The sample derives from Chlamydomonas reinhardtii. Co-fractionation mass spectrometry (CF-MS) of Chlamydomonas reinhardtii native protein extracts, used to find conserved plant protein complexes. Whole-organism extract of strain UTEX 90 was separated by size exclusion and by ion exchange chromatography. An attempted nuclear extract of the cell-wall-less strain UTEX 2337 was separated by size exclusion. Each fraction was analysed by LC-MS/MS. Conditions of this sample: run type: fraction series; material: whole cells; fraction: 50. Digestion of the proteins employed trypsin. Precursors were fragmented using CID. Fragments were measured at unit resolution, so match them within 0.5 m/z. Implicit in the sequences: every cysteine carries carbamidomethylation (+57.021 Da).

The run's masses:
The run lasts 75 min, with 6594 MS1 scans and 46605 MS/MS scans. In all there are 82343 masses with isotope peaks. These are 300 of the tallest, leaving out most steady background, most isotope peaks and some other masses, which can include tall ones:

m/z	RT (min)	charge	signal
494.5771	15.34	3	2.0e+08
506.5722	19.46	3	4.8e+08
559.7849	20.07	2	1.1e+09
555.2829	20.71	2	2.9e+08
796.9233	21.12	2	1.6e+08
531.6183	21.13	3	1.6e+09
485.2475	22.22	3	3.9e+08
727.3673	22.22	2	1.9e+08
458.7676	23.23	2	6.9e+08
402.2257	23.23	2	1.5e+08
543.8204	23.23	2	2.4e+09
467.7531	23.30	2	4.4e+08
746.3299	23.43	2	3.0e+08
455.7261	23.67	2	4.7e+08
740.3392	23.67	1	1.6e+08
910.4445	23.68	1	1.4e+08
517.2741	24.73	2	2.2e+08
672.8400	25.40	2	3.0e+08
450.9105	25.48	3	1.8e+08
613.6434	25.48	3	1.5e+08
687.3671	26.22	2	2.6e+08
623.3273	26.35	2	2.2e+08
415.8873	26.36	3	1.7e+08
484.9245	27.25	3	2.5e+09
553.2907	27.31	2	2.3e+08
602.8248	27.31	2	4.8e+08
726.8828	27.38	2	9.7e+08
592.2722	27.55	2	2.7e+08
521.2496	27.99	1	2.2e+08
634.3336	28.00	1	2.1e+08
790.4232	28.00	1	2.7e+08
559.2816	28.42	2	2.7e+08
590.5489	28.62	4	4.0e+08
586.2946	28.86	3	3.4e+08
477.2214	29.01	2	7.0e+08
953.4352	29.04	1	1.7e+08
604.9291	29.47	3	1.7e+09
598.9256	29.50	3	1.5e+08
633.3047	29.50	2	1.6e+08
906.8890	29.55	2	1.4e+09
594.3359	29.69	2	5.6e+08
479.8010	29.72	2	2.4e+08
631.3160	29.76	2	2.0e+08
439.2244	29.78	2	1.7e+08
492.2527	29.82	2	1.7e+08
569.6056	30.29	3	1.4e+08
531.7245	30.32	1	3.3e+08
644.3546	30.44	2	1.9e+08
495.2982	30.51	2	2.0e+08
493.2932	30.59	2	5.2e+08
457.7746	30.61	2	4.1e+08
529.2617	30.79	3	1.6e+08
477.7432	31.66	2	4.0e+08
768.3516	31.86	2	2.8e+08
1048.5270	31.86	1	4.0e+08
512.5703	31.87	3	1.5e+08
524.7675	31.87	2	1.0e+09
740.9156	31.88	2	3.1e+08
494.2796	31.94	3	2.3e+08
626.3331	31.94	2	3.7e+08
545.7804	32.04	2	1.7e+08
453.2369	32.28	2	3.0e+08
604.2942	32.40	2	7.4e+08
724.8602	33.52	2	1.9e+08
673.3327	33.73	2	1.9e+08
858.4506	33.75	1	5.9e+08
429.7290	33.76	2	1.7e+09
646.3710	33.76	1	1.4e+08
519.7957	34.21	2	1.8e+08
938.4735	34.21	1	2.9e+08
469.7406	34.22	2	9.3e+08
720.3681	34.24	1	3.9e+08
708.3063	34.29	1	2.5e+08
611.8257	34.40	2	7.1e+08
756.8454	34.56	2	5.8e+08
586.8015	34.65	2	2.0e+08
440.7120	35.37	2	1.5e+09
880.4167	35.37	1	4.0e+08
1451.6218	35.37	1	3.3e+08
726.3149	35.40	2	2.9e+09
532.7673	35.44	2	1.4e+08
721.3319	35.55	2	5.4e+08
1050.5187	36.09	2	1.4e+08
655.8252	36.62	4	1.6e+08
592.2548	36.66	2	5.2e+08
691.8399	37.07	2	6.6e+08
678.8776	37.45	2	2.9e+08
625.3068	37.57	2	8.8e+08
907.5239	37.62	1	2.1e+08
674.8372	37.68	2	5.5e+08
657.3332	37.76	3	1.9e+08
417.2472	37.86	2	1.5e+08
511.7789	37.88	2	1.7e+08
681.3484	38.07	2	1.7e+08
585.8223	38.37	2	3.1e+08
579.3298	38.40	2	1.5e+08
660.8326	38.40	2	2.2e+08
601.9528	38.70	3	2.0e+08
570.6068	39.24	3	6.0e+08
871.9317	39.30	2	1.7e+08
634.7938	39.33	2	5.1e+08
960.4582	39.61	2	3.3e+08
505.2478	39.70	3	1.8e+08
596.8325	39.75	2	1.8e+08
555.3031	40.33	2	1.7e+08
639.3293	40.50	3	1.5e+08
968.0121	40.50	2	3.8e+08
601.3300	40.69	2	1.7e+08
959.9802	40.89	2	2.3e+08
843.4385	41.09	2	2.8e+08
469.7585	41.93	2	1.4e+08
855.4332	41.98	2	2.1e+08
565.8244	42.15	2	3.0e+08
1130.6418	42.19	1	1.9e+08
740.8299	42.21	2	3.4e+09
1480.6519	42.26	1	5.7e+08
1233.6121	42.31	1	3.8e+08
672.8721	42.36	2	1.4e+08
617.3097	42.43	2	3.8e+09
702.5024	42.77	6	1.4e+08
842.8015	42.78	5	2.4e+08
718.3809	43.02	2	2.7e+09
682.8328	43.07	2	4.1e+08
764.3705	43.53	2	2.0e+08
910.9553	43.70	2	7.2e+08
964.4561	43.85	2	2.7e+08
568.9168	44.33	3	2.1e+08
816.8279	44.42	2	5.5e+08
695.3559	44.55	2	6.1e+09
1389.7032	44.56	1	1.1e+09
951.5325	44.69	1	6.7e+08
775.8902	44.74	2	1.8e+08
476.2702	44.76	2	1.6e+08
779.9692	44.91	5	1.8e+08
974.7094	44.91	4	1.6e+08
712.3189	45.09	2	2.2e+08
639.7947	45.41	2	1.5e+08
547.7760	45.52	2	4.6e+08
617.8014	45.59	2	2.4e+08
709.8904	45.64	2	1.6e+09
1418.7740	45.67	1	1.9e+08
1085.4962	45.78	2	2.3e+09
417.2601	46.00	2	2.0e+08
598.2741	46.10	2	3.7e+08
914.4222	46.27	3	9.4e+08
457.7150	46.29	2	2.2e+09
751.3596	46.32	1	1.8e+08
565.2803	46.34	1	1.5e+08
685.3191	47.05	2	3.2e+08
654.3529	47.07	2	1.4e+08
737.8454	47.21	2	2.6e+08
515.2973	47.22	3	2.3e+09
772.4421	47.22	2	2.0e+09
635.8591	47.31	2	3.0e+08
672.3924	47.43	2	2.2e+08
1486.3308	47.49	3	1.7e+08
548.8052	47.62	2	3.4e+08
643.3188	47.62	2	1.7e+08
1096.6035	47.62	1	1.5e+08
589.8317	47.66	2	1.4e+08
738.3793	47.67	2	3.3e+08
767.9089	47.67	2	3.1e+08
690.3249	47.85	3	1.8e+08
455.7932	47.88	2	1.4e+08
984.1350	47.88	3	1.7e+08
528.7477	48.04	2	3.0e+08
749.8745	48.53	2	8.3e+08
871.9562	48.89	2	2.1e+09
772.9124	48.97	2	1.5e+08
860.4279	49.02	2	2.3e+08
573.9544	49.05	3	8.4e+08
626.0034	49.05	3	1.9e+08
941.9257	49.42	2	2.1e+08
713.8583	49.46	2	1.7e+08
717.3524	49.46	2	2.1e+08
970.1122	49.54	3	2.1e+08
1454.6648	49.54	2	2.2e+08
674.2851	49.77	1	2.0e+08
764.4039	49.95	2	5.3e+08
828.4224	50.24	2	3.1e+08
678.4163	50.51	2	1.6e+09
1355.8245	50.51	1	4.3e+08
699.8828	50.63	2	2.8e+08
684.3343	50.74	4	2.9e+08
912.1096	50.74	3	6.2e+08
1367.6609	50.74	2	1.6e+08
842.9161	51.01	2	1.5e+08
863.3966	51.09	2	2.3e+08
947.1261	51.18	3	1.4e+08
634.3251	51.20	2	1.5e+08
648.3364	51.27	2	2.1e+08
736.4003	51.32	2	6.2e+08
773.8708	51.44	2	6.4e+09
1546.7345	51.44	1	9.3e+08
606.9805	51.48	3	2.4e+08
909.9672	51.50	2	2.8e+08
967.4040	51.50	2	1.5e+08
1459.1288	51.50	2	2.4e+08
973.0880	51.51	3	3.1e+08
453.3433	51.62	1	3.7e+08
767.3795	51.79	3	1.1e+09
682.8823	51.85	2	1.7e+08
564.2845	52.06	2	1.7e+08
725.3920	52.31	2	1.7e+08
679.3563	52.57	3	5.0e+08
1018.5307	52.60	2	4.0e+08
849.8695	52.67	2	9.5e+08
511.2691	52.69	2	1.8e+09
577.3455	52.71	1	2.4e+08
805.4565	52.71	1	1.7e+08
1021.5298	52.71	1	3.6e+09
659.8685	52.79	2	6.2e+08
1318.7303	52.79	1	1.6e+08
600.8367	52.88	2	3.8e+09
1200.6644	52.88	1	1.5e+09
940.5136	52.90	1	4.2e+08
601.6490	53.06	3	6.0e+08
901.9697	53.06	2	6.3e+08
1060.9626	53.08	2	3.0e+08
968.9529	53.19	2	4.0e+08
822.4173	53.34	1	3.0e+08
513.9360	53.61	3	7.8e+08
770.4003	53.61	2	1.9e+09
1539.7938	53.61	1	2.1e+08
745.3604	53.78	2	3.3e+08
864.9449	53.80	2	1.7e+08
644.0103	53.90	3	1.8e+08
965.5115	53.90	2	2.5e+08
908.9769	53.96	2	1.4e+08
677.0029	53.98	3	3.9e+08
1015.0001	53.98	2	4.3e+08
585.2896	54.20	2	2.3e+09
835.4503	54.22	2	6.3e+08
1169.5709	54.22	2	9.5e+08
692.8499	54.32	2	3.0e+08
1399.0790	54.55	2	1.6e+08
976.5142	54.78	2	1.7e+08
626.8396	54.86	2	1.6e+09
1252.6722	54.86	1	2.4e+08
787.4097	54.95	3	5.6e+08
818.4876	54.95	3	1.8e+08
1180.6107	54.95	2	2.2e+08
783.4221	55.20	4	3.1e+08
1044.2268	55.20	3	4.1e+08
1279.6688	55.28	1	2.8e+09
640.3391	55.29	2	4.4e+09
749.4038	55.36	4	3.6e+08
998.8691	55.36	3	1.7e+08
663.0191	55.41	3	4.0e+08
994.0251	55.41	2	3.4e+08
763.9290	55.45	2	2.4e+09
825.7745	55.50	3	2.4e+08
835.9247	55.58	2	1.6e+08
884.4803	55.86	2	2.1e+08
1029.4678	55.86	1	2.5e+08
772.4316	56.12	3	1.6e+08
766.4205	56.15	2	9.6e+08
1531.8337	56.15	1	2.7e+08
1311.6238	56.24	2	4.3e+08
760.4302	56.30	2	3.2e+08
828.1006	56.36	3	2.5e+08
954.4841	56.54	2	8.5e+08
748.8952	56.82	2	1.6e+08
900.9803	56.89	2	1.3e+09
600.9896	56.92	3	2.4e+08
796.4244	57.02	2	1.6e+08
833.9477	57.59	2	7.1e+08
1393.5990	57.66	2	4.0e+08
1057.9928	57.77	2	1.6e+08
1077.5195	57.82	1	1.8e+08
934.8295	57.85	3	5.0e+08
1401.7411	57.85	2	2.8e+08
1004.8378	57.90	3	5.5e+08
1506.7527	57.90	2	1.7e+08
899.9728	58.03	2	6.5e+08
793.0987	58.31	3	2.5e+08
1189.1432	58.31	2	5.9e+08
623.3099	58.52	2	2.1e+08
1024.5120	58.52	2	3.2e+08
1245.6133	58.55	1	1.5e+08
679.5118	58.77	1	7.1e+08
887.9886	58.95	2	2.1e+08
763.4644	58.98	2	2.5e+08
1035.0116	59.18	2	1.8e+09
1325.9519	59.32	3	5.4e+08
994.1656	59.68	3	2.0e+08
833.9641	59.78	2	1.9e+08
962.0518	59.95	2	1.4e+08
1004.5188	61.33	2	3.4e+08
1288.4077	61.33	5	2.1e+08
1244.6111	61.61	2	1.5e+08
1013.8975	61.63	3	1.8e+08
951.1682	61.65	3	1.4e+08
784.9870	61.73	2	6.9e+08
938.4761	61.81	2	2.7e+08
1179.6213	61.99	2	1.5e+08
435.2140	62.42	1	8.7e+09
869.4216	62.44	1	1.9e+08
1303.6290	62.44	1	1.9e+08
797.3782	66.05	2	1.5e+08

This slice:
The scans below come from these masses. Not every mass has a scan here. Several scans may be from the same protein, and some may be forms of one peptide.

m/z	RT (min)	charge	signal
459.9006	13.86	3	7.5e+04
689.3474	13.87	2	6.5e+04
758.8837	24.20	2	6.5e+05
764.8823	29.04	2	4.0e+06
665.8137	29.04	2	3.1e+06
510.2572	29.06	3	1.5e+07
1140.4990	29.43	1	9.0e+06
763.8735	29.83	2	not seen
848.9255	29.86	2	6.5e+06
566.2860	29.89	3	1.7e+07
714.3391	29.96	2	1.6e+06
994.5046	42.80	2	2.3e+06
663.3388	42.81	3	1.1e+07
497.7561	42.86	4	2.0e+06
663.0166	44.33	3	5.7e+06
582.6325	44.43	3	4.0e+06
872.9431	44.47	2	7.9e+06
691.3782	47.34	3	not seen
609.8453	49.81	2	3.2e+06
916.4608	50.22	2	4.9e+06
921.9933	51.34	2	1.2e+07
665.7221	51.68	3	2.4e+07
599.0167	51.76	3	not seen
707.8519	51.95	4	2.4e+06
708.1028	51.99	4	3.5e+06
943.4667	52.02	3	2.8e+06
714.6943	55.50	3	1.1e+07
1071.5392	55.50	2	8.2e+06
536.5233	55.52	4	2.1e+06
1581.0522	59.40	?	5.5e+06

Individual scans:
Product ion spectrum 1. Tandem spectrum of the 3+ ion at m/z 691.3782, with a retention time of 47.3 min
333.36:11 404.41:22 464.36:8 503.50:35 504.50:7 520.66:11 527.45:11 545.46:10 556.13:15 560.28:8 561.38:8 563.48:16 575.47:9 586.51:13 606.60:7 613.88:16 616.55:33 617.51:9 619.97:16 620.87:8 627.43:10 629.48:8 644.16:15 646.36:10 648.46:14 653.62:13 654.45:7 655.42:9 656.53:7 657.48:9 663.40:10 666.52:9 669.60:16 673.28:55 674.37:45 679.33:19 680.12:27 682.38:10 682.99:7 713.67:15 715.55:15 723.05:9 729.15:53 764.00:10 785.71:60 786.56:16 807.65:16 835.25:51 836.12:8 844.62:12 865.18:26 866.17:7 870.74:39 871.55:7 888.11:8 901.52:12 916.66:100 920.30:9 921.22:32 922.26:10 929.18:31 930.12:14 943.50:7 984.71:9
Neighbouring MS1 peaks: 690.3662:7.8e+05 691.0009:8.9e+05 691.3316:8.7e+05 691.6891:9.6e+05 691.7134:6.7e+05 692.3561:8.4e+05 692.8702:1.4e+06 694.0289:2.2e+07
Hits:
- TKEKVDEIEVDAVLVATGR	0.99
From: Dihydrolipoyl dehydrogenase (CHLRE_01g016514v5, A0A2K3E5S1)
Marked peaks:
b14(2+) 785.71
b13(2+) 729.15
b15(2+) 835.25
b16(2+) 870.74
y5 503.50
y6 616.55
b17(2+) 921.22
y4 404.41
b11(2+) 644.16
y7 715.55
b5 586.51
y3 333.36
y6 iso1 617.51
y5 iso1 504.50
b8 943.50

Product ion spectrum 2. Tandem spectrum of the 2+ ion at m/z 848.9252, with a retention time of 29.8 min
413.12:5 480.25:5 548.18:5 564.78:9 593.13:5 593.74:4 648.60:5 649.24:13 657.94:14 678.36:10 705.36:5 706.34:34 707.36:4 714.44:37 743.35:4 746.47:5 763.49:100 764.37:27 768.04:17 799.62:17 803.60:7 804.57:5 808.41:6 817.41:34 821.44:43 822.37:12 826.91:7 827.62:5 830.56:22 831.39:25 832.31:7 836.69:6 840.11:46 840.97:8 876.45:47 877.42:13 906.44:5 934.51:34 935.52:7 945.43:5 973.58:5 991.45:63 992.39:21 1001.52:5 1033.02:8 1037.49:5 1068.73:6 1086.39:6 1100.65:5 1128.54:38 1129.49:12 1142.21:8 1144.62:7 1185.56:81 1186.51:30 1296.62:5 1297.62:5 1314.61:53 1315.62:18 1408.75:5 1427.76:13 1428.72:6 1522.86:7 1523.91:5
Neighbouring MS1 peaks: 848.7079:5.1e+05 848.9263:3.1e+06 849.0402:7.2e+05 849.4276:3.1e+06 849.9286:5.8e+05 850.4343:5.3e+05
Hits:
- VAVIEGHDIGGTCVNR	0.99
From: Dihydrolipoyl dehydrogenase (CHLRE_01g016514v5, A0A2K3E5S1)
Marked peaks:
y7 763.49
y11 1185.56
y9 991.45
y12 1314.61
y8 876.45
p-18(2+) 840.11
b8 821.44
y10 1128.54
y13(2+) 714.44
b9 934.51
y6 706.34
y11 iso1 1186.51
y7 iso1 764.37
y9 iso1 992.39
y12 iso1 1315.62
y15(2+) 799.62
y12(2+) 657.94
y5 649.24
y13 1427.76
y8 iso1 877.42
b8 iso1 822.37
y10 iso1 1129.49
a7 678.36
y10(2+) 564.78
b9 iso1 935.52
b15 1522.86
y13 iso1 1428.72
y4 548.18
y12-17 1297.62
b15 iso1 1523.91
y12-18 1296.62
b14 1408.75
y6 iso1 707.36

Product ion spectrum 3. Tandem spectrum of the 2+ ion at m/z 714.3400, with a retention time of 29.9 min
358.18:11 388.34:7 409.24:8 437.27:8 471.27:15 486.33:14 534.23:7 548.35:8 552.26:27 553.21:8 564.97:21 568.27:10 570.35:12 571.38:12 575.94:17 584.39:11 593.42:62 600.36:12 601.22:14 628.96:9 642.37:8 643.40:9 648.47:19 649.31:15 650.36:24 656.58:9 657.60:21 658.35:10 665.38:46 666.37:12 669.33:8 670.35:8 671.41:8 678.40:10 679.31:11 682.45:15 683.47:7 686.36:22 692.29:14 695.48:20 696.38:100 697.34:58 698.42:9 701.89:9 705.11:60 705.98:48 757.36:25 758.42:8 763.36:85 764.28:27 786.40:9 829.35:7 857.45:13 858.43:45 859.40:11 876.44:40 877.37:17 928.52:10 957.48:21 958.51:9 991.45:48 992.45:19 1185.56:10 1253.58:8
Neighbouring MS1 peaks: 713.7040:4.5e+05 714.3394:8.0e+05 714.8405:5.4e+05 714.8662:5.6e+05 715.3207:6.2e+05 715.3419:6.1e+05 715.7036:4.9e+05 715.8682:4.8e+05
Relative to scan 2, this peptide measures about 269.17 Da lighter. The peaks in common include scan 2's y4, y5, y7, y8, y9, y10(2+) and y11. Moved by the same mass: scan 2's b8 to 552.26 (b5 here), b9 to 665.38 (b6 here), b15 to 1253.58 (b12 here).
Hits:
- IEGHDIGGTCVNR	0.99
From: Dihydrolipoyl dehydrogenase (CHLRE_01g016514v5, A0A2K3E5S1)
Marked peaks:
y7 763.36
y11(2+) 593.42
p-18(2+) 705.11
y9 991.45
b6 665.38
y8 876.44
b5 552.26
y7 iso1 764.28
y10(2+) 564.97
y9 iso1 992.45
y8 iso1 877.37
y5 649.31
b6 iso1 666.37
y11 1185.56
b5 iso1 553.21
y4 548.35
a4 409.24
b12 1253.58
b4 437.27
y3 388.34
b5-18 534.23

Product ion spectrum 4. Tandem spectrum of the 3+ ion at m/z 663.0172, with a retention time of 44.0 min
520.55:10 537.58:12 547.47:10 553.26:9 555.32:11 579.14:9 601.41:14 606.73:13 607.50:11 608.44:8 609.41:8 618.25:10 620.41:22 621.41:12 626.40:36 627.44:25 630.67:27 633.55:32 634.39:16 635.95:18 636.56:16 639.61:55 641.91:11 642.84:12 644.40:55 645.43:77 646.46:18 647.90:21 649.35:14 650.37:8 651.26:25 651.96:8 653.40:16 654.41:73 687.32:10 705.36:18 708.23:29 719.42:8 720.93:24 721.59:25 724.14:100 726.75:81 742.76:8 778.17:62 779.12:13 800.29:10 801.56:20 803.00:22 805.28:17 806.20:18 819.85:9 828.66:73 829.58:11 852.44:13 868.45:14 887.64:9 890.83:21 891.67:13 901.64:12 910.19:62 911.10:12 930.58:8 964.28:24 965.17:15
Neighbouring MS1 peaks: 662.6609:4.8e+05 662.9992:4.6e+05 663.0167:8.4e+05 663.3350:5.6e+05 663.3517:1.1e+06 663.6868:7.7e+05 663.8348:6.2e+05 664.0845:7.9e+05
Hits:
- APYTNGLNLPAIGSATDRR	0.90
From: Dihydrolipoyl dehydrogenase (CHLRE_01g016514v5, A0A2K3E5S1)
Marked peaks:
y16(2+) 828.66
y17(2+) 910.19
y15(2+) 778.17
y18(3+) 639.61
y14(2+) or b15(2+) 720.93
y6 705.36
y12(2+) 635.95
b13(2+) 641.91
y5 618.25

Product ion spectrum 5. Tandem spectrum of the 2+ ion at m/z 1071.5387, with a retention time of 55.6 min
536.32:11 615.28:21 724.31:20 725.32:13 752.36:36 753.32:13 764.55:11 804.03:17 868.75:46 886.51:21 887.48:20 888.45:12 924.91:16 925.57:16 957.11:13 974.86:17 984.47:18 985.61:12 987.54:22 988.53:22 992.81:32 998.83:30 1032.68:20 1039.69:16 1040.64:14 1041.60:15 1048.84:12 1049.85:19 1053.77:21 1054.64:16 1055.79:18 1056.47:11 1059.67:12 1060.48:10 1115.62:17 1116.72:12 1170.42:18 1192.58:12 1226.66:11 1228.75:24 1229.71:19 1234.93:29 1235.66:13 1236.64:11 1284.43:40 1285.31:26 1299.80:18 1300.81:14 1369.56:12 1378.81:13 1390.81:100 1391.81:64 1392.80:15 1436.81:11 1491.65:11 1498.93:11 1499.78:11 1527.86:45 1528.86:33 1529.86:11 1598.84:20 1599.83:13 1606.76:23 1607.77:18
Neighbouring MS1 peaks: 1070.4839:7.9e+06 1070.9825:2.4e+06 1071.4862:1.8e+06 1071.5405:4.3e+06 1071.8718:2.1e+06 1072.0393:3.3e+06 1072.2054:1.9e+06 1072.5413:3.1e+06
Hits:
- FCVHAHPTLSEVLDELFK	0.99
From: Dihydrolipoyl dehydrogenase (CHLRE_01g016514v5, A0A2K3E5S1)
Marked peaks:
y12 1390.81
y12 iso1 1391.81
y15(2+) or b15(2+) 868.75
y13 1527.86
b6 752.36
y13 iso1 1528.86
b17(2+) 998.83
b14 1606.76
b5 615.28
a6 724.31
y14 1598.84
b14 iso1 1607.77
b14(2+) 804.03
y14 iso1 1599.83
b12 1378.81
b6 iso1 753.32
y10 1192.58
y6 or y13(2+) 764.55
y4 536.32
b13 1491.65

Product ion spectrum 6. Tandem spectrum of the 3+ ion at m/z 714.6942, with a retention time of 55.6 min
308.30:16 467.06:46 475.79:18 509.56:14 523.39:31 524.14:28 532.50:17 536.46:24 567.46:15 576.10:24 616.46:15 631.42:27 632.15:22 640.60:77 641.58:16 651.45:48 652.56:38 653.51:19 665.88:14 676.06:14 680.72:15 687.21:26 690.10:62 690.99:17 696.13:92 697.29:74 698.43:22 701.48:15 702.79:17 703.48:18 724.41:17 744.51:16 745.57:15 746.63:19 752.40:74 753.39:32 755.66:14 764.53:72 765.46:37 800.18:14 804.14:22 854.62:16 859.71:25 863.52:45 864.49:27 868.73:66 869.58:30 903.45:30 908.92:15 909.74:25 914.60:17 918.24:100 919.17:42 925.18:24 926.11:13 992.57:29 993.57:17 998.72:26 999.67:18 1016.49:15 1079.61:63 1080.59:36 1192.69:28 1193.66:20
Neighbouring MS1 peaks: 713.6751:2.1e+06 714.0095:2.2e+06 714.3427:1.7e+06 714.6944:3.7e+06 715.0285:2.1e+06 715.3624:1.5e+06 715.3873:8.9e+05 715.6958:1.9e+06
Same neutral mass as scan 5, at another charge and at about the same time. The peaks in common include scan 5's b6, b14(2+), b17(2+) and y10.
Hits:
- FCVHAHPTLSEVLDELFK	0.99
From: Dihydrolipoyl dehydrogenase (CHLRE_01g016514v5, A0A2K3E5S1)
Marked peaks:
y16(2+) 918.24
y12(2+) 696.13
b11(2+) 640.60
b6 752.40
y6 or y13(2+) 764.53
y15(2+) or b15(2+) 868.73
y9 1079.61
b12(2+) 690.10
y5 651.45
y7 863.52
y9 iso1 1080.59
b6 iso1 753.39
b9-18(2+) 523.39
y8 992.57
y10 1192.69
b11-18(2+) 631.42
y7 iso1 864.49
b17(2+) 998.72
b16(2+) 925.18
b10(2+) 576.10
y4 or b14(3+) 536.46
b14(2+) 804.14
y10 iso1 1193.66
b13(2+) 746.63
b8(2+) 475.79
b9(2+) 532.50
y8 iso1 993.57
a6 724.41
b5(2+) or b2 308.30
y14(2+) 800.18

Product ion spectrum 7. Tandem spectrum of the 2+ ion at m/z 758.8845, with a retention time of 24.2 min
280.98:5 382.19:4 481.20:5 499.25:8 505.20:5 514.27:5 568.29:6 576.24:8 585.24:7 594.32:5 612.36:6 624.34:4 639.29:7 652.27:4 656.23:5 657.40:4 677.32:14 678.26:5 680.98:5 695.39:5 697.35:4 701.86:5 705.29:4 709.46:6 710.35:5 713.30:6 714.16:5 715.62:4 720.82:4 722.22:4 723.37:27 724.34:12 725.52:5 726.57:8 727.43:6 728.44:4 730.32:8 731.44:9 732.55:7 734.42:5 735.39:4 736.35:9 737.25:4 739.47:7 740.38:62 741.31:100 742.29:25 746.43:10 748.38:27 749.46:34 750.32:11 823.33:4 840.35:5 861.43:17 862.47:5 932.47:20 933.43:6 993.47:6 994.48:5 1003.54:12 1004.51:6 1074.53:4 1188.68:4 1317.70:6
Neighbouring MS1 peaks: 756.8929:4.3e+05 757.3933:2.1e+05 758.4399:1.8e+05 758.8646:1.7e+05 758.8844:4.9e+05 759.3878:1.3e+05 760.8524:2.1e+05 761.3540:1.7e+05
Hits:
- AQENAAALATAQTEK	0.99
From: Uncharacterized protein (CHLRE_09g387600v5, A0A2K3DDQ5)
Marked peaks:
p-18(2+) 749.46
y7 748.38
y14(2+) 723.37
y9 932.47
y8 861.43
y6 677.32
y10 1003.54
y7-18 730.32
y5 576.24
b6 585.24
b7-17 639.29
y10 iso1 1004.51
y13 1317.70
b6-17 568.29
y9 iso1 933.43
b5 514.27
b9 840.35
b7 656.23
y8 iso1 862.47
y4 505.20
y6 iso1 678.26
y11 1074.53
y12 1188.68
b9-17 823.33

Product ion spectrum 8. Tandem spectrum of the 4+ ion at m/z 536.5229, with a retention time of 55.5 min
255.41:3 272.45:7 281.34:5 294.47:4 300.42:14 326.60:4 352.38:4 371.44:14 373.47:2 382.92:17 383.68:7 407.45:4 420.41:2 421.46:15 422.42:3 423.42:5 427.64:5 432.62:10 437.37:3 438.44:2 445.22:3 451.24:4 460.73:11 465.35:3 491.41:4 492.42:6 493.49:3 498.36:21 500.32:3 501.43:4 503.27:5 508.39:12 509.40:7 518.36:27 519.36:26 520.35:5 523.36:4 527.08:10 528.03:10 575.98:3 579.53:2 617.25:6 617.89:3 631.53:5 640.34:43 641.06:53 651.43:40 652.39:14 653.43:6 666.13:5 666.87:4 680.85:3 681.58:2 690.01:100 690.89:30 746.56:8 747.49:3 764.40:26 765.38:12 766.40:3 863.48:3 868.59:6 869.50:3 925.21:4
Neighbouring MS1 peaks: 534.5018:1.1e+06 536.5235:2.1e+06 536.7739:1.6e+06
Hits:
- FCVHAHPTLSEVLDELFK selected as M+1	0.99
From: Dihydrolipoyl dehydrogenase (CHLRE_01g016514v5, A0A2K3E5S1)
Marked peaks:
b12(2+) 690.01
b11(2+) 640.34
y5 651.43
y4-18 518.36
y6 764.40
y6(2+) 382.92
y5 iso1 652.39
y6 iso1 765.38
y7(2+) 432.62
y7 863.48

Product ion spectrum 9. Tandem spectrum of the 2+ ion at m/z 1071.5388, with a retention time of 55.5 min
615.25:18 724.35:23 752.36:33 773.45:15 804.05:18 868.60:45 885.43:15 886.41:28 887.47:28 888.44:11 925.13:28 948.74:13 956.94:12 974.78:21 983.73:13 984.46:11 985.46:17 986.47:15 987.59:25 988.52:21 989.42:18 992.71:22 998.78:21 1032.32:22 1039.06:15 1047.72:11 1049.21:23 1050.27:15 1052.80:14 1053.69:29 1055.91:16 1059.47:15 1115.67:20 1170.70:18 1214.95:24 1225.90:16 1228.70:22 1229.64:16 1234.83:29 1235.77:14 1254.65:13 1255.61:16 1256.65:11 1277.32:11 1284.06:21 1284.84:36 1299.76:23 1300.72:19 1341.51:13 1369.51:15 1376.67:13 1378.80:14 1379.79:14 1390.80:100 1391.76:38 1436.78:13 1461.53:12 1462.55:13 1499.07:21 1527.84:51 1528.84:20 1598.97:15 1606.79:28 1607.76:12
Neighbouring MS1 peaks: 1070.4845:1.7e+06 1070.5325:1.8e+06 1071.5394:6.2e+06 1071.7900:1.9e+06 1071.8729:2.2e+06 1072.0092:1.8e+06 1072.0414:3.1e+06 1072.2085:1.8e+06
The same precursor as scan 5 and at about the same time. The peaks in common include that scan's b5, b6, b12, b14, y12, y13 and y14.
Hits:
- FCVHAHPTLSEVLDELFK	0.99
From: Dihydrolipoyl dehydrogenase (CHLRE_01g016514v5, A0A2K3E5S1)
Marked peaks:
y12 1390.80
y13 1527.84
y15(2+) or b15(2+) 868.60
y12 iso1 1391.76
b6 752.36
b14 1606.79
a6 724.35
y8 992.71
y13 iso1 1528.84
b5 615.25
y14 1598.97
b12 1378.80
b12 iso1 1379.79
b14 iso1 1607.76

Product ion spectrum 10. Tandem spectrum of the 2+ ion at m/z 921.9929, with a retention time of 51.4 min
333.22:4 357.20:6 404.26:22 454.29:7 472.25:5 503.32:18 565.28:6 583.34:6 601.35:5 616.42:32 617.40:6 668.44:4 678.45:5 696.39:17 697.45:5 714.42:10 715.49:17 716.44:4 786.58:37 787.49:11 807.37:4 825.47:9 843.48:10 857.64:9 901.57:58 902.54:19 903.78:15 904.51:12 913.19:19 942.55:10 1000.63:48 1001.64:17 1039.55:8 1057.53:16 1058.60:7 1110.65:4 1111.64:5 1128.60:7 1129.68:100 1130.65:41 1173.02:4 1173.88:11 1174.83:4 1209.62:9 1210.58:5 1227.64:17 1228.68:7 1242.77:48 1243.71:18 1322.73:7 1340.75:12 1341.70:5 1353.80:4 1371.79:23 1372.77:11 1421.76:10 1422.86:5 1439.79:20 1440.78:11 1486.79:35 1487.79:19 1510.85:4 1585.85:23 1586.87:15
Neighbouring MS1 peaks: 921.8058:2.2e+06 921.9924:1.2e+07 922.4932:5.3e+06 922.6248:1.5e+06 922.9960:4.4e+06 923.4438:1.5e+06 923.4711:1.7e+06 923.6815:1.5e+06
Against scan 1, the neutral mass is about 229.14 Da lighter. The peaks in common include scan 1's y3, y4, y5, y6 and y7. Moved by the same mass: that scan's b5 to 357.20 (b3 here), b8 to 714.42 (b6 here).
Hits:
- EKVDEIEVDAVLVATGR	0.99
From: Dihydrolipoyl dehydrogenase (CHLRE_01g016514v5, A0A2K3E5S1)
Marked peaks:
y11 1129.68
y9 901.57
y12 1242.77
y10 1000.63
y11 iso1 1130.65
y8 786.58
y14 1486.79
y6 616.42
y13 1371.79
y15 1585.85
y4 404.26
b13 1439.79
y14 iso1 1487.79
y9 iso1 902.54
p-18(2+) 913.19
y5 503.32
y12 iso1 1243.71
y10 iso1 1001.64
b11 1227.64
y7 715.49
b6-18 696.39
b9 1057.53
y15 iso1 1586.87
b12 1340.75
b13 iso1 1440.78
y13 iso1 1372.77
y8 iso1 787.49
b13-18 1421.76
b6 714.42
b7 843.48
b8 942.55
b7-18 825.47
b11-18 1209.62
y16(2+) 857.64
b9-18 1039.55
b11 iso1 1228.68
b9 iso1 1058.60
b12-18 1322.73
b10 1128.60
b4-18 454.29
y6 iso1 617.40
b3 357.20
b5-18 583.34
b4 472.25
b5 601.35
b12 iso1 1341.70
b14 1510.85
y13-18 1353.80
b10-18 1110.65
y3 333.22
y7 iso1 716.44

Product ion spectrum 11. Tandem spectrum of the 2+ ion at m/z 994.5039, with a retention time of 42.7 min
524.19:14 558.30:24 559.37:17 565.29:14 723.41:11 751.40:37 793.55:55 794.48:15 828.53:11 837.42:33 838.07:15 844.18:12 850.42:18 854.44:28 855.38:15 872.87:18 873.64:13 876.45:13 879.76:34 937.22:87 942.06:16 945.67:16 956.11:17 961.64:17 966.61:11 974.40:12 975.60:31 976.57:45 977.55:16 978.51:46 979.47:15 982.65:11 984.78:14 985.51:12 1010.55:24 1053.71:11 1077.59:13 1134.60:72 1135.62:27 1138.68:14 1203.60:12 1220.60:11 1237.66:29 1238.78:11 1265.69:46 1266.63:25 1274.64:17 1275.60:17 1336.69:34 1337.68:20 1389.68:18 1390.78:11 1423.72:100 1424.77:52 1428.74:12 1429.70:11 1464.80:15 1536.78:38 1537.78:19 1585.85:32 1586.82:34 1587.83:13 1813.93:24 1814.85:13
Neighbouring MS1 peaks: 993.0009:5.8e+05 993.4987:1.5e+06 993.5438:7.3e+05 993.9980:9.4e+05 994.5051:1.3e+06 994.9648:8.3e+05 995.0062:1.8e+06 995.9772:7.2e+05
Hits:
- DKAHLSAMGVQVGAVSFDR	0.99
From: Dihydrolipoyl dehydrogenase (CHLRE_01g016514v5, A0A2K3E5S1)
Marked peaks:
y14 1423.72
y18(2+) 937.22
y11 1134.60
y14 iso1 1424.77
y12 1265.69
y9 978.51
y15 1536.78
y7 751.40
y13 1336.69
b8-17 or y16(2+) 837.42
b12 1237.66
b8 854.44
y11 iso1 1135.62
y12 iso1 1266.63
b10 1010.55
b18 1813.93
y13 iso1 1337.68
y15 iso1 1537.78
y8 850.42
y17(2+) 872.87
b15 1464.80
y9 iso1 979.47
b8 iso1 855.38
y4 524.19
b5 565.29
b11 1138.68
y10 1077.59
b18 iso1 1814.85
p-18(2+) 985.51
b12 iso1 1238.78
b7 723.41
b12-17 1220.60

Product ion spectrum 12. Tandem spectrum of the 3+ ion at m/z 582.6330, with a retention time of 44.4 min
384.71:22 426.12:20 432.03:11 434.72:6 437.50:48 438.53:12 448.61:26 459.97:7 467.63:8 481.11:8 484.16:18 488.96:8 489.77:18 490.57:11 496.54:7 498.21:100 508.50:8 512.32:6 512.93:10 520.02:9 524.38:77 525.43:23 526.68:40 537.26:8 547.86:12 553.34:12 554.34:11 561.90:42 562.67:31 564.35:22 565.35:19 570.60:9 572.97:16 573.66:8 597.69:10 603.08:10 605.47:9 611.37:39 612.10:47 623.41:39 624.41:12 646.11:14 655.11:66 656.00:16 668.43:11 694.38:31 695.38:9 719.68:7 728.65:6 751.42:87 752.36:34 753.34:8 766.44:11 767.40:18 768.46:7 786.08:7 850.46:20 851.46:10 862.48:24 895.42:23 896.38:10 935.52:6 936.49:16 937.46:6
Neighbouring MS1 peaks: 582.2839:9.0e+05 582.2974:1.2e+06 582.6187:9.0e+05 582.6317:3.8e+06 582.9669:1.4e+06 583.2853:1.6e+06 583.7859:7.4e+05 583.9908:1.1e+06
Hits:
- AHLSAMGVQVGAVSFDR selected as M+1	0.99
From: Dihydrolipoyl dehydrogenase (CHLRE_01g016514v5, A0A2K3E5S1)
Marked peaks:
b10(2+) 498.21
y7 751.42
y4 524.38
b14(2+) 655.11
b12(2+) 561.90
b11(2+) 526.68
b6 or b13(2+) 611.37
y5 623.41
y7 iso1 752.36
y6 694.38
b9 895.42
y4 iso1 525.43
y8 850.46
y9(2+) 489.77
b8 767.40
y5 iso1 624.41
b7 668.43
b9 iso1 896.38
y8 iso1 851.46
y6 iso1 695.38
b10-18(2+) 488.96
b8 iso1 768.46
b16(2+) 786.08
b15(2+) 728.65

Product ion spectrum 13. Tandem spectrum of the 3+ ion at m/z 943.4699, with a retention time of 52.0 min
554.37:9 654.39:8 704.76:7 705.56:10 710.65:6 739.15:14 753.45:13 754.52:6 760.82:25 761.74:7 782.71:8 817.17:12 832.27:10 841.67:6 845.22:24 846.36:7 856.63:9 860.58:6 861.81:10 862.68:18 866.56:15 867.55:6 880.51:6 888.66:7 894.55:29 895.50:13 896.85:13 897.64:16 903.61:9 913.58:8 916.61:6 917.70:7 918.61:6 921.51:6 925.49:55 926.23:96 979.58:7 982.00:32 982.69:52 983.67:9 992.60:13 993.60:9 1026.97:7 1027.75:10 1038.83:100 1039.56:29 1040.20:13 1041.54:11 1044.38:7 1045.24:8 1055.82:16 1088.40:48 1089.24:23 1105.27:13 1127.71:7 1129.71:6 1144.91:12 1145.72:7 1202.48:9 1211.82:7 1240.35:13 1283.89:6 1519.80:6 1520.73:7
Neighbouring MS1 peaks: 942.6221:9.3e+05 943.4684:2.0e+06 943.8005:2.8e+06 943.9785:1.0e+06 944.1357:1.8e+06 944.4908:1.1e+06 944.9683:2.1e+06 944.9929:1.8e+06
Hits:
- FDYDLVIIGCGVGGHGAALHAVECGLK	0.99
From: Dihydrolipoyl dehydrogenase (CHLRE_01g016514v5, A0A2K3E5S1)
Marked peaks:
y21(2+) 1038.83
y19(2+) 925.49
y22(2+) 1088.40
y20(2+) 982.00
y26(3+) 894.55
b17(2+) or b7 866.56
y15(2+) 739.15
b6 753.45
y18(2+) 896.85
y17(2+) 817.17
y23(2+) 1144.91
b13(2+) or y6 705.56
y24(2+) 1202.48
b5 654.39
y8 913.58
b20(2+) 1026.97
b8 979.58
y19-18(2+) 916.61
b6 iso1 754.52
y25(2+) 1283.89
y14(2+) 710.65

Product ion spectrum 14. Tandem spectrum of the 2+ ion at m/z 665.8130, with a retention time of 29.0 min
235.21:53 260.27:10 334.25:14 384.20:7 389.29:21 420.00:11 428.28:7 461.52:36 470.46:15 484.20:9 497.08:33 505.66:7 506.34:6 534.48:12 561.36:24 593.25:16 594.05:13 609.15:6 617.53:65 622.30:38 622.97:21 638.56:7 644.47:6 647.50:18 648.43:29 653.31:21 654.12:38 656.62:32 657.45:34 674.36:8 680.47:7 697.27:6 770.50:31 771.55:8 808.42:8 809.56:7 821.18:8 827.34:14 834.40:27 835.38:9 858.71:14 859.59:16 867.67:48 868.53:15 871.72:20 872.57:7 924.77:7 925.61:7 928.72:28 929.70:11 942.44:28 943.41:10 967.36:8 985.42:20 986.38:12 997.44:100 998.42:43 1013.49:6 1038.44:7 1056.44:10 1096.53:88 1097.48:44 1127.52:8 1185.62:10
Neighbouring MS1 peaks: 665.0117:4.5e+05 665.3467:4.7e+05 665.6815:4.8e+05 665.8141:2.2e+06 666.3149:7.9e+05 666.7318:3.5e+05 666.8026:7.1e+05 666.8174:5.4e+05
Hits:
- PHVYCIGDANGK	0.99
From: Dihydrolipoyl dehydrogenase (CHLRE_01g016514v5, A0A2K3E5S1)
Marked peaks:
y9 997.44
y10 1096.53
y11(2+) 617.53
b2 235.21
y10 iso1 1097.48
y9 iso1 998.42
p-18(2+) 656.62
b6 770.50
b8 942.44
y8 834.40
y6 561.36
y4 389.29
b3 334.25
b7 827.34
b8 iso1 943.41
y8 iso1 835.38
b6 iso1 771.55
b10 1127.52
y7 674.36
b9 1013.49

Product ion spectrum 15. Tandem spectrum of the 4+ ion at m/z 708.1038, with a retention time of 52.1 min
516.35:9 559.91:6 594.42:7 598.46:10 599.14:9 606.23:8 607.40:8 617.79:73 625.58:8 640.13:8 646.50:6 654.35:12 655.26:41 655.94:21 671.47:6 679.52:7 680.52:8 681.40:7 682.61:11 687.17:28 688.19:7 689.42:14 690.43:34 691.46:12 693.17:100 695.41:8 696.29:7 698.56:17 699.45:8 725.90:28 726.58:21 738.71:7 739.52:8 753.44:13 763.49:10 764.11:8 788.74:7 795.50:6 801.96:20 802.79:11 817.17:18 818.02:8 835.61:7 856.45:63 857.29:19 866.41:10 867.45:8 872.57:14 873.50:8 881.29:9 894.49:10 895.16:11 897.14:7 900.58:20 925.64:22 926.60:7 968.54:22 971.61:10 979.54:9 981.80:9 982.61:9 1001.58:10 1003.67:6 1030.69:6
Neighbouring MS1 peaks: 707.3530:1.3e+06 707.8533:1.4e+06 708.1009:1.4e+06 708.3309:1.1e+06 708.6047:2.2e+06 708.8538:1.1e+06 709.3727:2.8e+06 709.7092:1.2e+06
Hits:
- FDYDLVIIGCGVGGHGAALHAVECGLK selected as M+1	0.99
From: Dihydrolipoyl dehydrogenase (CHLRE_01g016514v5, A0A2K3E5S1)
Marked peaks:
y21(3+) 693.17
y19(3+) 617.79
y25(3+) 856.45
y20(3+) 655.26
y19(2+) 925.64
y17(2+) 817.17
b6 753.44
b5 654.35
b7 or b17(2+) 866.41
b8 979.54
y5 606.23
y18(2+) 897.14

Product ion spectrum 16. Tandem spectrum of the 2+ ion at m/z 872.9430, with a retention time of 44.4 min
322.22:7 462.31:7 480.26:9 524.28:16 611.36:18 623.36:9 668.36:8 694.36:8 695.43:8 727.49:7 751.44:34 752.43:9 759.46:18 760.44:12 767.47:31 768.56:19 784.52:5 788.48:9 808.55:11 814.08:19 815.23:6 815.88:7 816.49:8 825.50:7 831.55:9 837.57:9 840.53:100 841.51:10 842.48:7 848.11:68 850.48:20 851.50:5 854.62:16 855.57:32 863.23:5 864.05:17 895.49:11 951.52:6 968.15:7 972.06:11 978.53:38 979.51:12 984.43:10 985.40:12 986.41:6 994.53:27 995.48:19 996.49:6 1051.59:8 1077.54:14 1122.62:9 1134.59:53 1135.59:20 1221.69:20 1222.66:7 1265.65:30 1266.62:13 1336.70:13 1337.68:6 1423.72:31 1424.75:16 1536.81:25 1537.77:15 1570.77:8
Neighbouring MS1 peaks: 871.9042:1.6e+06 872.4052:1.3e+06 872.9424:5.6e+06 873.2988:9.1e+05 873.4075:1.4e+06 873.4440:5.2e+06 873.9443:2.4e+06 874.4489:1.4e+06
Compared with scan 11, this peptide measures about 243.12 Da lighter. Recurring here: that scan's y8, y9, y10, y11, y12, y13, y14 and y15. Moved by the same mass: that scan's b5 to 322.22 (b3 here), b7 to 480.26 (b5 here), b8 to 611.36 (b6 here), b10 to 767.47 (b8 here), b11 to 895.49 (b9 here).
Hits:
- AHLSAMGVQVGAVSFDR	0.99
From: Dihydrolipoyl dehydrogenase (CHLRE_01g016514v5, A0A2K3E5S1)
Marked peaks:
y11 1134.59
y9 978.53
y7 751.44
b8 767.47
y14 1423.72
y12 1265.65
b10 994.53
y15 1536.81
y8 850.48
b13 1221.69
y11 iso1 1135.59
b10 iso1 995.48
b8 iso1 768.56
b6 611.36
p-18(2+) 864.05
y4 524.28
y14 iso1 1424.75
y15 iso1 1537.77
y10 1077.54
y13 1336.70
y12 iso1 1266.62
y9 iso1 979.51
b9 895.49
b12 1122.62
y16(2+) 837.57
y5 623.36
y7 iso1 752.43
b5 480.26
y6 694.36
b7 668.36
b16 1570.77
b11 1051.59
b13 iso1 1222.66
b5-18 462.31
b3 322.22
y13 iso1 1337.68
y8 iso1 851.50

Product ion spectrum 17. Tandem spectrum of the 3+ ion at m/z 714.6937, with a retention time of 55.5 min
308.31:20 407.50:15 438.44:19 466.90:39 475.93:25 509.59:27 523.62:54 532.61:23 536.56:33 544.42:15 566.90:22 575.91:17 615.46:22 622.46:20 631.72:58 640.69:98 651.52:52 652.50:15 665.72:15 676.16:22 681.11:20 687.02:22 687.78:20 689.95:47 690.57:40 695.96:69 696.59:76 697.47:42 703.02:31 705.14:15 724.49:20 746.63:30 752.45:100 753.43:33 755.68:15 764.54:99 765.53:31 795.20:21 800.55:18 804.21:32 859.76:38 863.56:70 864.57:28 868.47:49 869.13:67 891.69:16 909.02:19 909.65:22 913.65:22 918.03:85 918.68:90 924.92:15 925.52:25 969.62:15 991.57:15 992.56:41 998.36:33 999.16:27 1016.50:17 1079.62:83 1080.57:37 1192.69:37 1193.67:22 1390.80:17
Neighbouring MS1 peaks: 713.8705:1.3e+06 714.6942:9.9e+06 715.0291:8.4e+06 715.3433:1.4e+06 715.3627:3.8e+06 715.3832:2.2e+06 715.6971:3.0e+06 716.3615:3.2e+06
The same precursor as scan 6 and at about the same time. Shared peaks include that scan's b16(2+), y5, y7, y8, y9, y10, y12(2+) and y16(2+).
Hits:
- FCVHAHPTLSEVLDELFK	0.99
From: Dihydrolipoyl dehydrogenase (CHLRE_01g016514v5, A0A2K3E5S1)
Marked peaks:
b6 752.45
y6 764.54
b11(2+) 640.69
y16(2+) 918.03
y9 1079.62
y7 863.56
y12(2+) 695.96
y5 651.52
b15(2+) or y15(2+) 868.47
b12(2+) 689.95
y8 992.56
y10 1192.69
y9 iso1 1080.57
y17(2+) 998.36
b6 iso1 753.43
b14(3+) or y4 536.56
b14(2+) 804.21
y6 iso1 765.53
b13(2+) 746.63
y7 iso1 864.57
b8(2+) 475.93
b9(2+) 532.61
b5 615.46
y10 iso1 1193.67
y12-18(2+) 687.02
b10-18(2+) 566.90
b14-18(2+) 795.20
b5(2+) or b2 308.31
b12-18(2+) 681.11
y16-18(2+) 909.02
y12 1390.80
b10(2+) 575.91
b4 544.42
b16(2+) 924.92
y13-18(2+) 755.68
y5 iso1 652.50

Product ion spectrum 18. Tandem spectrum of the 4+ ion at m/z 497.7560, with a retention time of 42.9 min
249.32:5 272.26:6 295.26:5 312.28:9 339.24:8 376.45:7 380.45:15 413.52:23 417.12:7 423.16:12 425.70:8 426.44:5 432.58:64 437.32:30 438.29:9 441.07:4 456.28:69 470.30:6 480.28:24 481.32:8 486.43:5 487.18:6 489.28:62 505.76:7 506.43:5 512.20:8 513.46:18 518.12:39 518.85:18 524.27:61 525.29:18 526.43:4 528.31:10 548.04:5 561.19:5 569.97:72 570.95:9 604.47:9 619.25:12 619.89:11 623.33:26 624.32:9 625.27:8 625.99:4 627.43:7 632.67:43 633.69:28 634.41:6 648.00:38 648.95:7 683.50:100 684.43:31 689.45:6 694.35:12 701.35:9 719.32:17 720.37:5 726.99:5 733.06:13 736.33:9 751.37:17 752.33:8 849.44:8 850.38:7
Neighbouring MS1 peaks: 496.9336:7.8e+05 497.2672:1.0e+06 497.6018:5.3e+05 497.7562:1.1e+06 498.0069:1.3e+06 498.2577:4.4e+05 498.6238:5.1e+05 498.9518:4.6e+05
Against scan 16, this peptide measures about 243.12 Da heavier. Recurring here: scan 16's y4, y5, y6 and y7.
Hits:
- DKAHLSAMGVQVGAVSFDR	0.99
From: Dihydrolipoyl dehydrogenase (CHLRE_01g016514v5, A0A2K3E5S1)
Marked peaks:
b14(2+) 683.50
b11(2+) 569.97
b9(2+) 456.28
b13(3+) 432.58
y4 524.27
b16(3+) 518.12
b13(2+) 648.00
y3 437.32
y5 623.33
b12(3+) 413.52
y4 iso1 525.29
y7 751.37
b15(2+) 733.06
y6 694.35
y5 iso1 624.32
y5(2+) 312.28
y3 iso1 438.29
y8(2+) 425.70
y7 iso1 752.33
b10(2+) 505.76
b6-18 634.41

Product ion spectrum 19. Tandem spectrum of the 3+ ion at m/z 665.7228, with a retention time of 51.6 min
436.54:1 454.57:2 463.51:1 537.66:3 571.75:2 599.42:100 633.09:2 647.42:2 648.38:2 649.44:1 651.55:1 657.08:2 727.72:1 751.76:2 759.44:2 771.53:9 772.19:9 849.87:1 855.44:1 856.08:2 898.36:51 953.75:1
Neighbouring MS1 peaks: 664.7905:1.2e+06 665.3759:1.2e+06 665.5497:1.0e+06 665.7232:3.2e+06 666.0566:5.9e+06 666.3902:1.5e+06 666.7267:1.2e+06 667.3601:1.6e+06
Hits:
- VTPGVPGVKPVVIELTDFK	0.60
From: Dihydrolipoyl dehydrogenase (CHLRE_01g016514v5, A0A2K3E5S1), if the peptide is right
Marked peaks:
y17(3+) 599.42
y17(2+) 898.36
y14(2+) 771.53

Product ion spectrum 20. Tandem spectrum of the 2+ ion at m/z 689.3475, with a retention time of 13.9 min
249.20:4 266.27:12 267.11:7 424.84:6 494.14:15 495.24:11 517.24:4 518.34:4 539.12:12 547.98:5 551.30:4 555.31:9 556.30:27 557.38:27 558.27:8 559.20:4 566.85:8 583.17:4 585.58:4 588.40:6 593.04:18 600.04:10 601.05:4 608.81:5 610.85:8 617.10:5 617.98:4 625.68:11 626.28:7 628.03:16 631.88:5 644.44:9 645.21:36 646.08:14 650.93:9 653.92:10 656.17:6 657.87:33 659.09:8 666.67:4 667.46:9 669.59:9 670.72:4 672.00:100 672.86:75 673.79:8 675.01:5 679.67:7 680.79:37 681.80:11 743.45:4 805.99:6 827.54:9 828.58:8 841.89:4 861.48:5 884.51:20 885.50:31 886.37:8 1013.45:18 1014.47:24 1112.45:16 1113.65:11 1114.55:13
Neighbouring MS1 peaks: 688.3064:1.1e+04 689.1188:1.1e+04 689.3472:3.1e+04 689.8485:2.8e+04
Hits:
- GAHVEGPAAAGNGAAK	0.99
From: Dihydrolipoyl dehydrogenase (CHLRE_01g016514v5, A0A2K3E5S1)
Marked peaks:
p-18(2+) 680.79
b12-18 1014.47
y11 884.51
y12 1013.45
y13 1112.45
b5 494.14
b3 266.27
y10 827.54
y7 588.40
b10 861.48
y6 517.24
b6 551.30

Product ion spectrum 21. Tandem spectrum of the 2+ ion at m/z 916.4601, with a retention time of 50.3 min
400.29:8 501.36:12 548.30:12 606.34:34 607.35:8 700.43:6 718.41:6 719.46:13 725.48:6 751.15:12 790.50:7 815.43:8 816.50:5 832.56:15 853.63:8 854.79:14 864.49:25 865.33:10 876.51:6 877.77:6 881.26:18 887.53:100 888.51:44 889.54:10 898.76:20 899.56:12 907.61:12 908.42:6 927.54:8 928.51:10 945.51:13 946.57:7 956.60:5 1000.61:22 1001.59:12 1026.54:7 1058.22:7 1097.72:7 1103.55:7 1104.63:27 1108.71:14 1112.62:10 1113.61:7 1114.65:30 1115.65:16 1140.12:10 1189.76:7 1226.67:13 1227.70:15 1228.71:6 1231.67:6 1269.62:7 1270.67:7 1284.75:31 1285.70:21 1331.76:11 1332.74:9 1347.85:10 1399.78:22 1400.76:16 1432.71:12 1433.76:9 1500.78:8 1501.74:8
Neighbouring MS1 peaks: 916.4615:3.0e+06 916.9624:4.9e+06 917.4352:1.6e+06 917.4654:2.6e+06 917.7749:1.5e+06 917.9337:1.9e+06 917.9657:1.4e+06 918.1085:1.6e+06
Hits:
- APYTN[Deamidated]GLNLPAIGSATDR	0.95
From: Dihydrolipoyl dehydrogenase (CHLRE_01g016514v5, A0A2K3E5S1)
Marked peaks:
y9 887.53
y9 iso1 888.51
y6 606.34
y13 1284.75
y11 1114.65
y14 1399.78
y10 1000.61
y13 iso1 1285.70
y17(2+) 881.26
y14 iso1 1400.76
y11 iso1 1115.65
b8 or y16(2+) 832.56
y12 1227.70
b9 945.51
y7 719.46
b12 1226.67
y15(2+) 751.15
y10 iso1 1001.59
p-18(2+) 907.61
b5 548.30
b9-17 928.51
y6 iso1 607.35
y15 1500.78
y15 iso1 1501.74
b8-17 815.43
b9-18 927.54
y8 790.50
b9 iso1 946.57
y11-17 1097.72
b11 1113.61
y12 iso1 1228.71
b7 718.41

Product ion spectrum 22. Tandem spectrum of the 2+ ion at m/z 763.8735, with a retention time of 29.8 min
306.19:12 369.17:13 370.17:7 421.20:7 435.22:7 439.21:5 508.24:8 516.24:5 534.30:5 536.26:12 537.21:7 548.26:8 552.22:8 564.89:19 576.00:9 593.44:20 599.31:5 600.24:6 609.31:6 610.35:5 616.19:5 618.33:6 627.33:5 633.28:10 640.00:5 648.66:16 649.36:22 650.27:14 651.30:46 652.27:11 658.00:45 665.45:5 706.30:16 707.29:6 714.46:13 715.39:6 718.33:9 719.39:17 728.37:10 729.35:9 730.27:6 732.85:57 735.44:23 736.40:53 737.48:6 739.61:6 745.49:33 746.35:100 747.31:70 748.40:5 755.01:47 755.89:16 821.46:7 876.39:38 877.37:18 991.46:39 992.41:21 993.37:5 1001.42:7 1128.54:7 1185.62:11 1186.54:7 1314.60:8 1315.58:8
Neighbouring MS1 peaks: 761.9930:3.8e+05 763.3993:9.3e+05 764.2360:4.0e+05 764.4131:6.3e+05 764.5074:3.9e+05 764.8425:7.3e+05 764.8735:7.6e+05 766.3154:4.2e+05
Against scan 3, the neutral mass is about 99.07 Da heavier. Recurring here: that scan's y4, y5, y8, y9, y10(2+), y11 and y11(2+). Moved by the same mass: scan 3's b4 to 536.26 (b5 here), b5 to 651.30 (b6 here).
Hits:
- VIEGHDIGGTCVNR	0.99
From: Dihydrolipoyl dehydrogenase (CHLRE_01g016514v5, A0A2K3E5S1)
Marked peaks:
b7-18 or y7-17 746.35
p-18(2+) 755.01
b6 651.30
y12(2+) 658.00
y9 991.46
y8 876.39
y5 649.36
y9 iso1 992.41
y11(2+) 593.44
y10(2+) 564.89
y8 iso1 877.37
y6 706.30
y13(2+) 714.46
b5 536.26
b6 iso1 652.27
y11 1185.62
b6-18 633.28
a5 508.24
y4 548.26
y12 1314.60
b8 821.46
y10 1128.54
y11 iso1 1186.54
y6 iso1 707.29

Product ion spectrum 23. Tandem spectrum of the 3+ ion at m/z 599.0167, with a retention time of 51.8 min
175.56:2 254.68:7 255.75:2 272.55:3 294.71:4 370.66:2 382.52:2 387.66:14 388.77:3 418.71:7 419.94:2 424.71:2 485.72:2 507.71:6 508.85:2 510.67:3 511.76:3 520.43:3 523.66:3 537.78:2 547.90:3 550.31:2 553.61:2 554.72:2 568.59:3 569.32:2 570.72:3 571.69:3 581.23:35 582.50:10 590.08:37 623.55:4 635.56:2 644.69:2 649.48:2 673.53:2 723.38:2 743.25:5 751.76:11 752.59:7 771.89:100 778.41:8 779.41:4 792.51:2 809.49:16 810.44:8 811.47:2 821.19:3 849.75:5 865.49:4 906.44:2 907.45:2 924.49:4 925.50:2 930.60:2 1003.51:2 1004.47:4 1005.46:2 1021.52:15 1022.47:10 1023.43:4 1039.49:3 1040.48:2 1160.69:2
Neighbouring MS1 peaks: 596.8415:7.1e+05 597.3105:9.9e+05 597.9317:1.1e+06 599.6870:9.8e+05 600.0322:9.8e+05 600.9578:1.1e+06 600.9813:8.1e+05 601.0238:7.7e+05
Hits:
- PGVPGVKPVVIELTDFK	0.99
From: Dihydrolipoyl dehydrogenase (CHLRE_01g016514v5, A0A2K3E5S1)
Marked peaks:
y14(2+) 771.89
y10(2+) 581.23
b15(2+) 751.76
y16(2+) 849.75
y5 623.55
y7 865.49
y15(2+) 821.19
y10 1160.69
b7 635.56
y13(2+) 723.38

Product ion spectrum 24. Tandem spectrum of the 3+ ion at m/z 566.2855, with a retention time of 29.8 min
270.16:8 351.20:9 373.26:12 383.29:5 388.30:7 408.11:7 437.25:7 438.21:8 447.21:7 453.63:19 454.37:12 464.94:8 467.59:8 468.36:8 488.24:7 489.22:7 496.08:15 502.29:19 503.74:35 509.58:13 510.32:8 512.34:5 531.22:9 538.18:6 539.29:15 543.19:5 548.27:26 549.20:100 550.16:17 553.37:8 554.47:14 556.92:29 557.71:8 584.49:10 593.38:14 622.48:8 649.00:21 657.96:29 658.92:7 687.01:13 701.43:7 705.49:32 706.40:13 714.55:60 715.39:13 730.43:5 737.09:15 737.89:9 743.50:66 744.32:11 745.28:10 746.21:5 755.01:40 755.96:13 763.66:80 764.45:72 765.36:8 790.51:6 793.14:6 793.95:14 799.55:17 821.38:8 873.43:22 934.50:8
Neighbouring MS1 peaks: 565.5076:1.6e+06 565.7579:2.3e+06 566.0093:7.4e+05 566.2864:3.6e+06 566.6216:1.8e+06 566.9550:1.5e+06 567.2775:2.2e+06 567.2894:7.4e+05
Same neutral mass as scan 2, in a different charge state and at about the same time. The peaks in common include that scan's b8, b9, y4, y12(2+), y13(2+) and y15(2+).
Hits:
- VAVIEGHDIGGTCVNR	0.99
From: Dihydrolipoyl dehydrogenase (CHLRE_01g016514v5, A0A2K3E5S1)
Marked peaks:
y14(2+) or y7 763.66
y13(2+) 714.55
y14-18(2+) 755.01
y12(2+) 657.96
y4 548.27
y15(2+) 799.55
y9(2+) or b10(2+) 496.08
y11(2+) 593.38
y4-17 531.22
b3 270.16
b8 821.38
b9 934.50
y3 388.30
b4 383.29
b5 512.34

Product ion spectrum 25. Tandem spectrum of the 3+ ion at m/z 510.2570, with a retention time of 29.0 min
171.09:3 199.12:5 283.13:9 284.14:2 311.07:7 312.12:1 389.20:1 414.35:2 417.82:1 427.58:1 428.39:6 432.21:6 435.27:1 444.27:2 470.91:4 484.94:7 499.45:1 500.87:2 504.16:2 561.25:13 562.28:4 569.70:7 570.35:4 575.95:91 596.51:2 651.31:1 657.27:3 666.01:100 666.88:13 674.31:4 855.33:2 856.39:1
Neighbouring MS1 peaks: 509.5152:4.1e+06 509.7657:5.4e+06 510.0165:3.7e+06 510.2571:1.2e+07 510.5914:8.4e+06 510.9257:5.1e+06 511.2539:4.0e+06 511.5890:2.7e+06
Relative to scan 14, the neutral mass is about 198.14 Da heavier. The two peak together, so the shorter may have broken off the longer in the ion source. Shared peaks include that scan's y4, y6 and y7.
Hits:
- VVPHVYCIGDANGK	0.99
From: Dihydrolipoyl dehydrogenase (CHLRE_01g016514v5, A0A2K3E5S1)
Marked peaks:
y12(2+) 666.01
y6 561.25
b8(2+) 484.94
b7(2+) 428.39
b2 199.12
y6 iso1 562.28
y7 674.31
a2 171.09
b7 855.33
b7 iso1 856.39
y4 389.20

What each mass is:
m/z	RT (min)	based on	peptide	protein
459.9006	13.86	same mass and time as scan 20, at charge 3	GAHVEGPAAAGNGAAK	Dihydrolipoyl dehydrogenase (A0A2K3E5S1)
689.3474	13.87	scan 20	GAHVEGPAAAGNGAAK	Dihydrolipoyl dehydrogenase (A0A2K3E5S1)
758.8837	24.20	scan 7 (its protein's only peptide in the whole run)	AQENAAALATAQTEK	Uncharacterized protein (A0A2K3DDQ5) (rests on one peptide)
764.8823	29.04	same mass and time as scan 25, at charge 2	VVPHVYCIGDANGK	Dihydrolipoyl dehydrogenase (A0A2K3E5S1)
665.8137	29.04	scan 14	PHVYCIGDANGK	Dihydrolipoyl dehydrogenase (A0A2K3E5S1)
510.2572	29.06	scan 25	VVPHVYCIGDANGK	Dihydrolipoyl dehydrogenase (A0A2K3E5S1)
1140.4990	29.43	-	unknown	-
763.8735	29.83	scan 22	VIEGHDIGGTCVNR	Dihydrolipoyl dehydrogenase (A0A2K3E5S1)
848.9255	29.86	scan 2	VAVIEGHDIGGTCVNR	Dihydrolipoyl dehydrogenase (A0A2K3E5S1)
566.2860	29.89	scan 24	VAVIEGHDIGGTCVNR	Dihydrolipoyl dehydrogenase (A0A2K3E5S1)
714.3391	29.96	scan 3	IEGHDIGGTCVNR	Dihydrolipoyl dehydrogenase (A0A2K3E5S1)
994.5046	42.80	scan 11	DKAHLSAMGVQVGAVSFDR	Dihydrolipoyl dehydrogenase (A0A2K3E5S1)
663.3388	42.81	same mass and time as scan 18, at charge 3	DKAHLSAMGVQVGAVSFDR	Dihydrolipoyl dehydrogenase (A0A2K3E5S1)
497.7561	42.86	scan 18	DKAHLSAMGVQVGAVSFDR	Dihydrolipoyl dehydrogenase (A0A2K3E5S1)
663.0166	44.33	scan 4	APYTNGLNLPAIGSATDRR	Dihydrolipoyl dehydrogenase (A0A2K3E5S1)
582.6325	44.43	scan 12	AHLSAMGVQVGAVSFDR selected as M+1	Dihydrolipoyl dehydrogenase (A0A2K3E5S1)
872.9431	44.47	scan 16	AHLSAMGVQVGAVSFDR	Dihydrolipoyl dehydrogenase (A0A2K3E5S1)
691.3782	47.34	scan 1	TKEKVDEIEVDAVLVATGR	Dihydrolipoyl dehydrogenase (A0A2K3E5S1)
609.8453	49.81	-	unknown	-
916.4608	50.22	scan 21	APYTN[Deamidated]GLNLPAIGSATDR	Dihydrolipoyl dehydrogenase (A0A2K3E5S1)
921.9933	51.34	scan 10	EKVDEIEVDAVLVATGR	Dihydrolipoyl dehydrogenase (A0A2K3E5S1)
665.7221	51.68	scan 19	VTPGVPGVKPVVIELTDFK (uncertain)	Dihydrolipoyl dehydrogenase (A0A2K3E5S1), if the peptide is right
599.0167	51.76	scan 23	PGVPGVKPVVIELTDFK	Dihydrolipoyl dehydrogenase (A0A2K3E5S1)
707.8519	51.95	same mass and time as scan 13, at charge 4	FDYDLVIIGCGVGGHGAALHAVECGLK	Dihydrolipoyl dehydrogenase (A0A2K3E5S1)
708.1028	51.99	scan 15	FDYDLVIIGCGVGGHGAALHAVECGLK selected as M+1	Dihydrolipoyl dehydrogenase (A0A2K3E5S1)
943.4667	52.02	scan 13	FDYDLVIIGCGVGGHGAALHAVECGLK	Dihydrolipoyl dehydrogenase (A0A2K3E5S1)
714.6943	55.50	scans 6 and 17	FCVHAHPTLSEVLDELFK	Dihydrolipoyl dehydrogenase (A0A2K3E5S1)
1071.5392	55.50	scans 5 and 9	FCVHAHPTLSEVLDELFK	Dihydrolipoyl dehydrogenase (A0A2K3E5S1)
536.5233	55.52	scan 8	FCVHAHPTLSEVLDELFK selected as M+1	Dihydrolipoyl dehydrogenase (A0A2K3E5S1)
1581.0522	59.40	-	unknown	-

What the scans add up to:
- Scans 1, 2, 3, 4, 5, 6, 8, 9, 10, 11, 12, 13, 14, 15, 16, 17, 18, 20, 21, 22, 23, 24 and 25: 15 peptides of Dihydrolipoyl dehydrogenase (CHLRE_01g016514v5, A0A2K3E5S1). These scans cover residues 83-125, 145-163, 328-382, 400-413 and 540-573 of its 585 residues. Scan 19 may belong here too.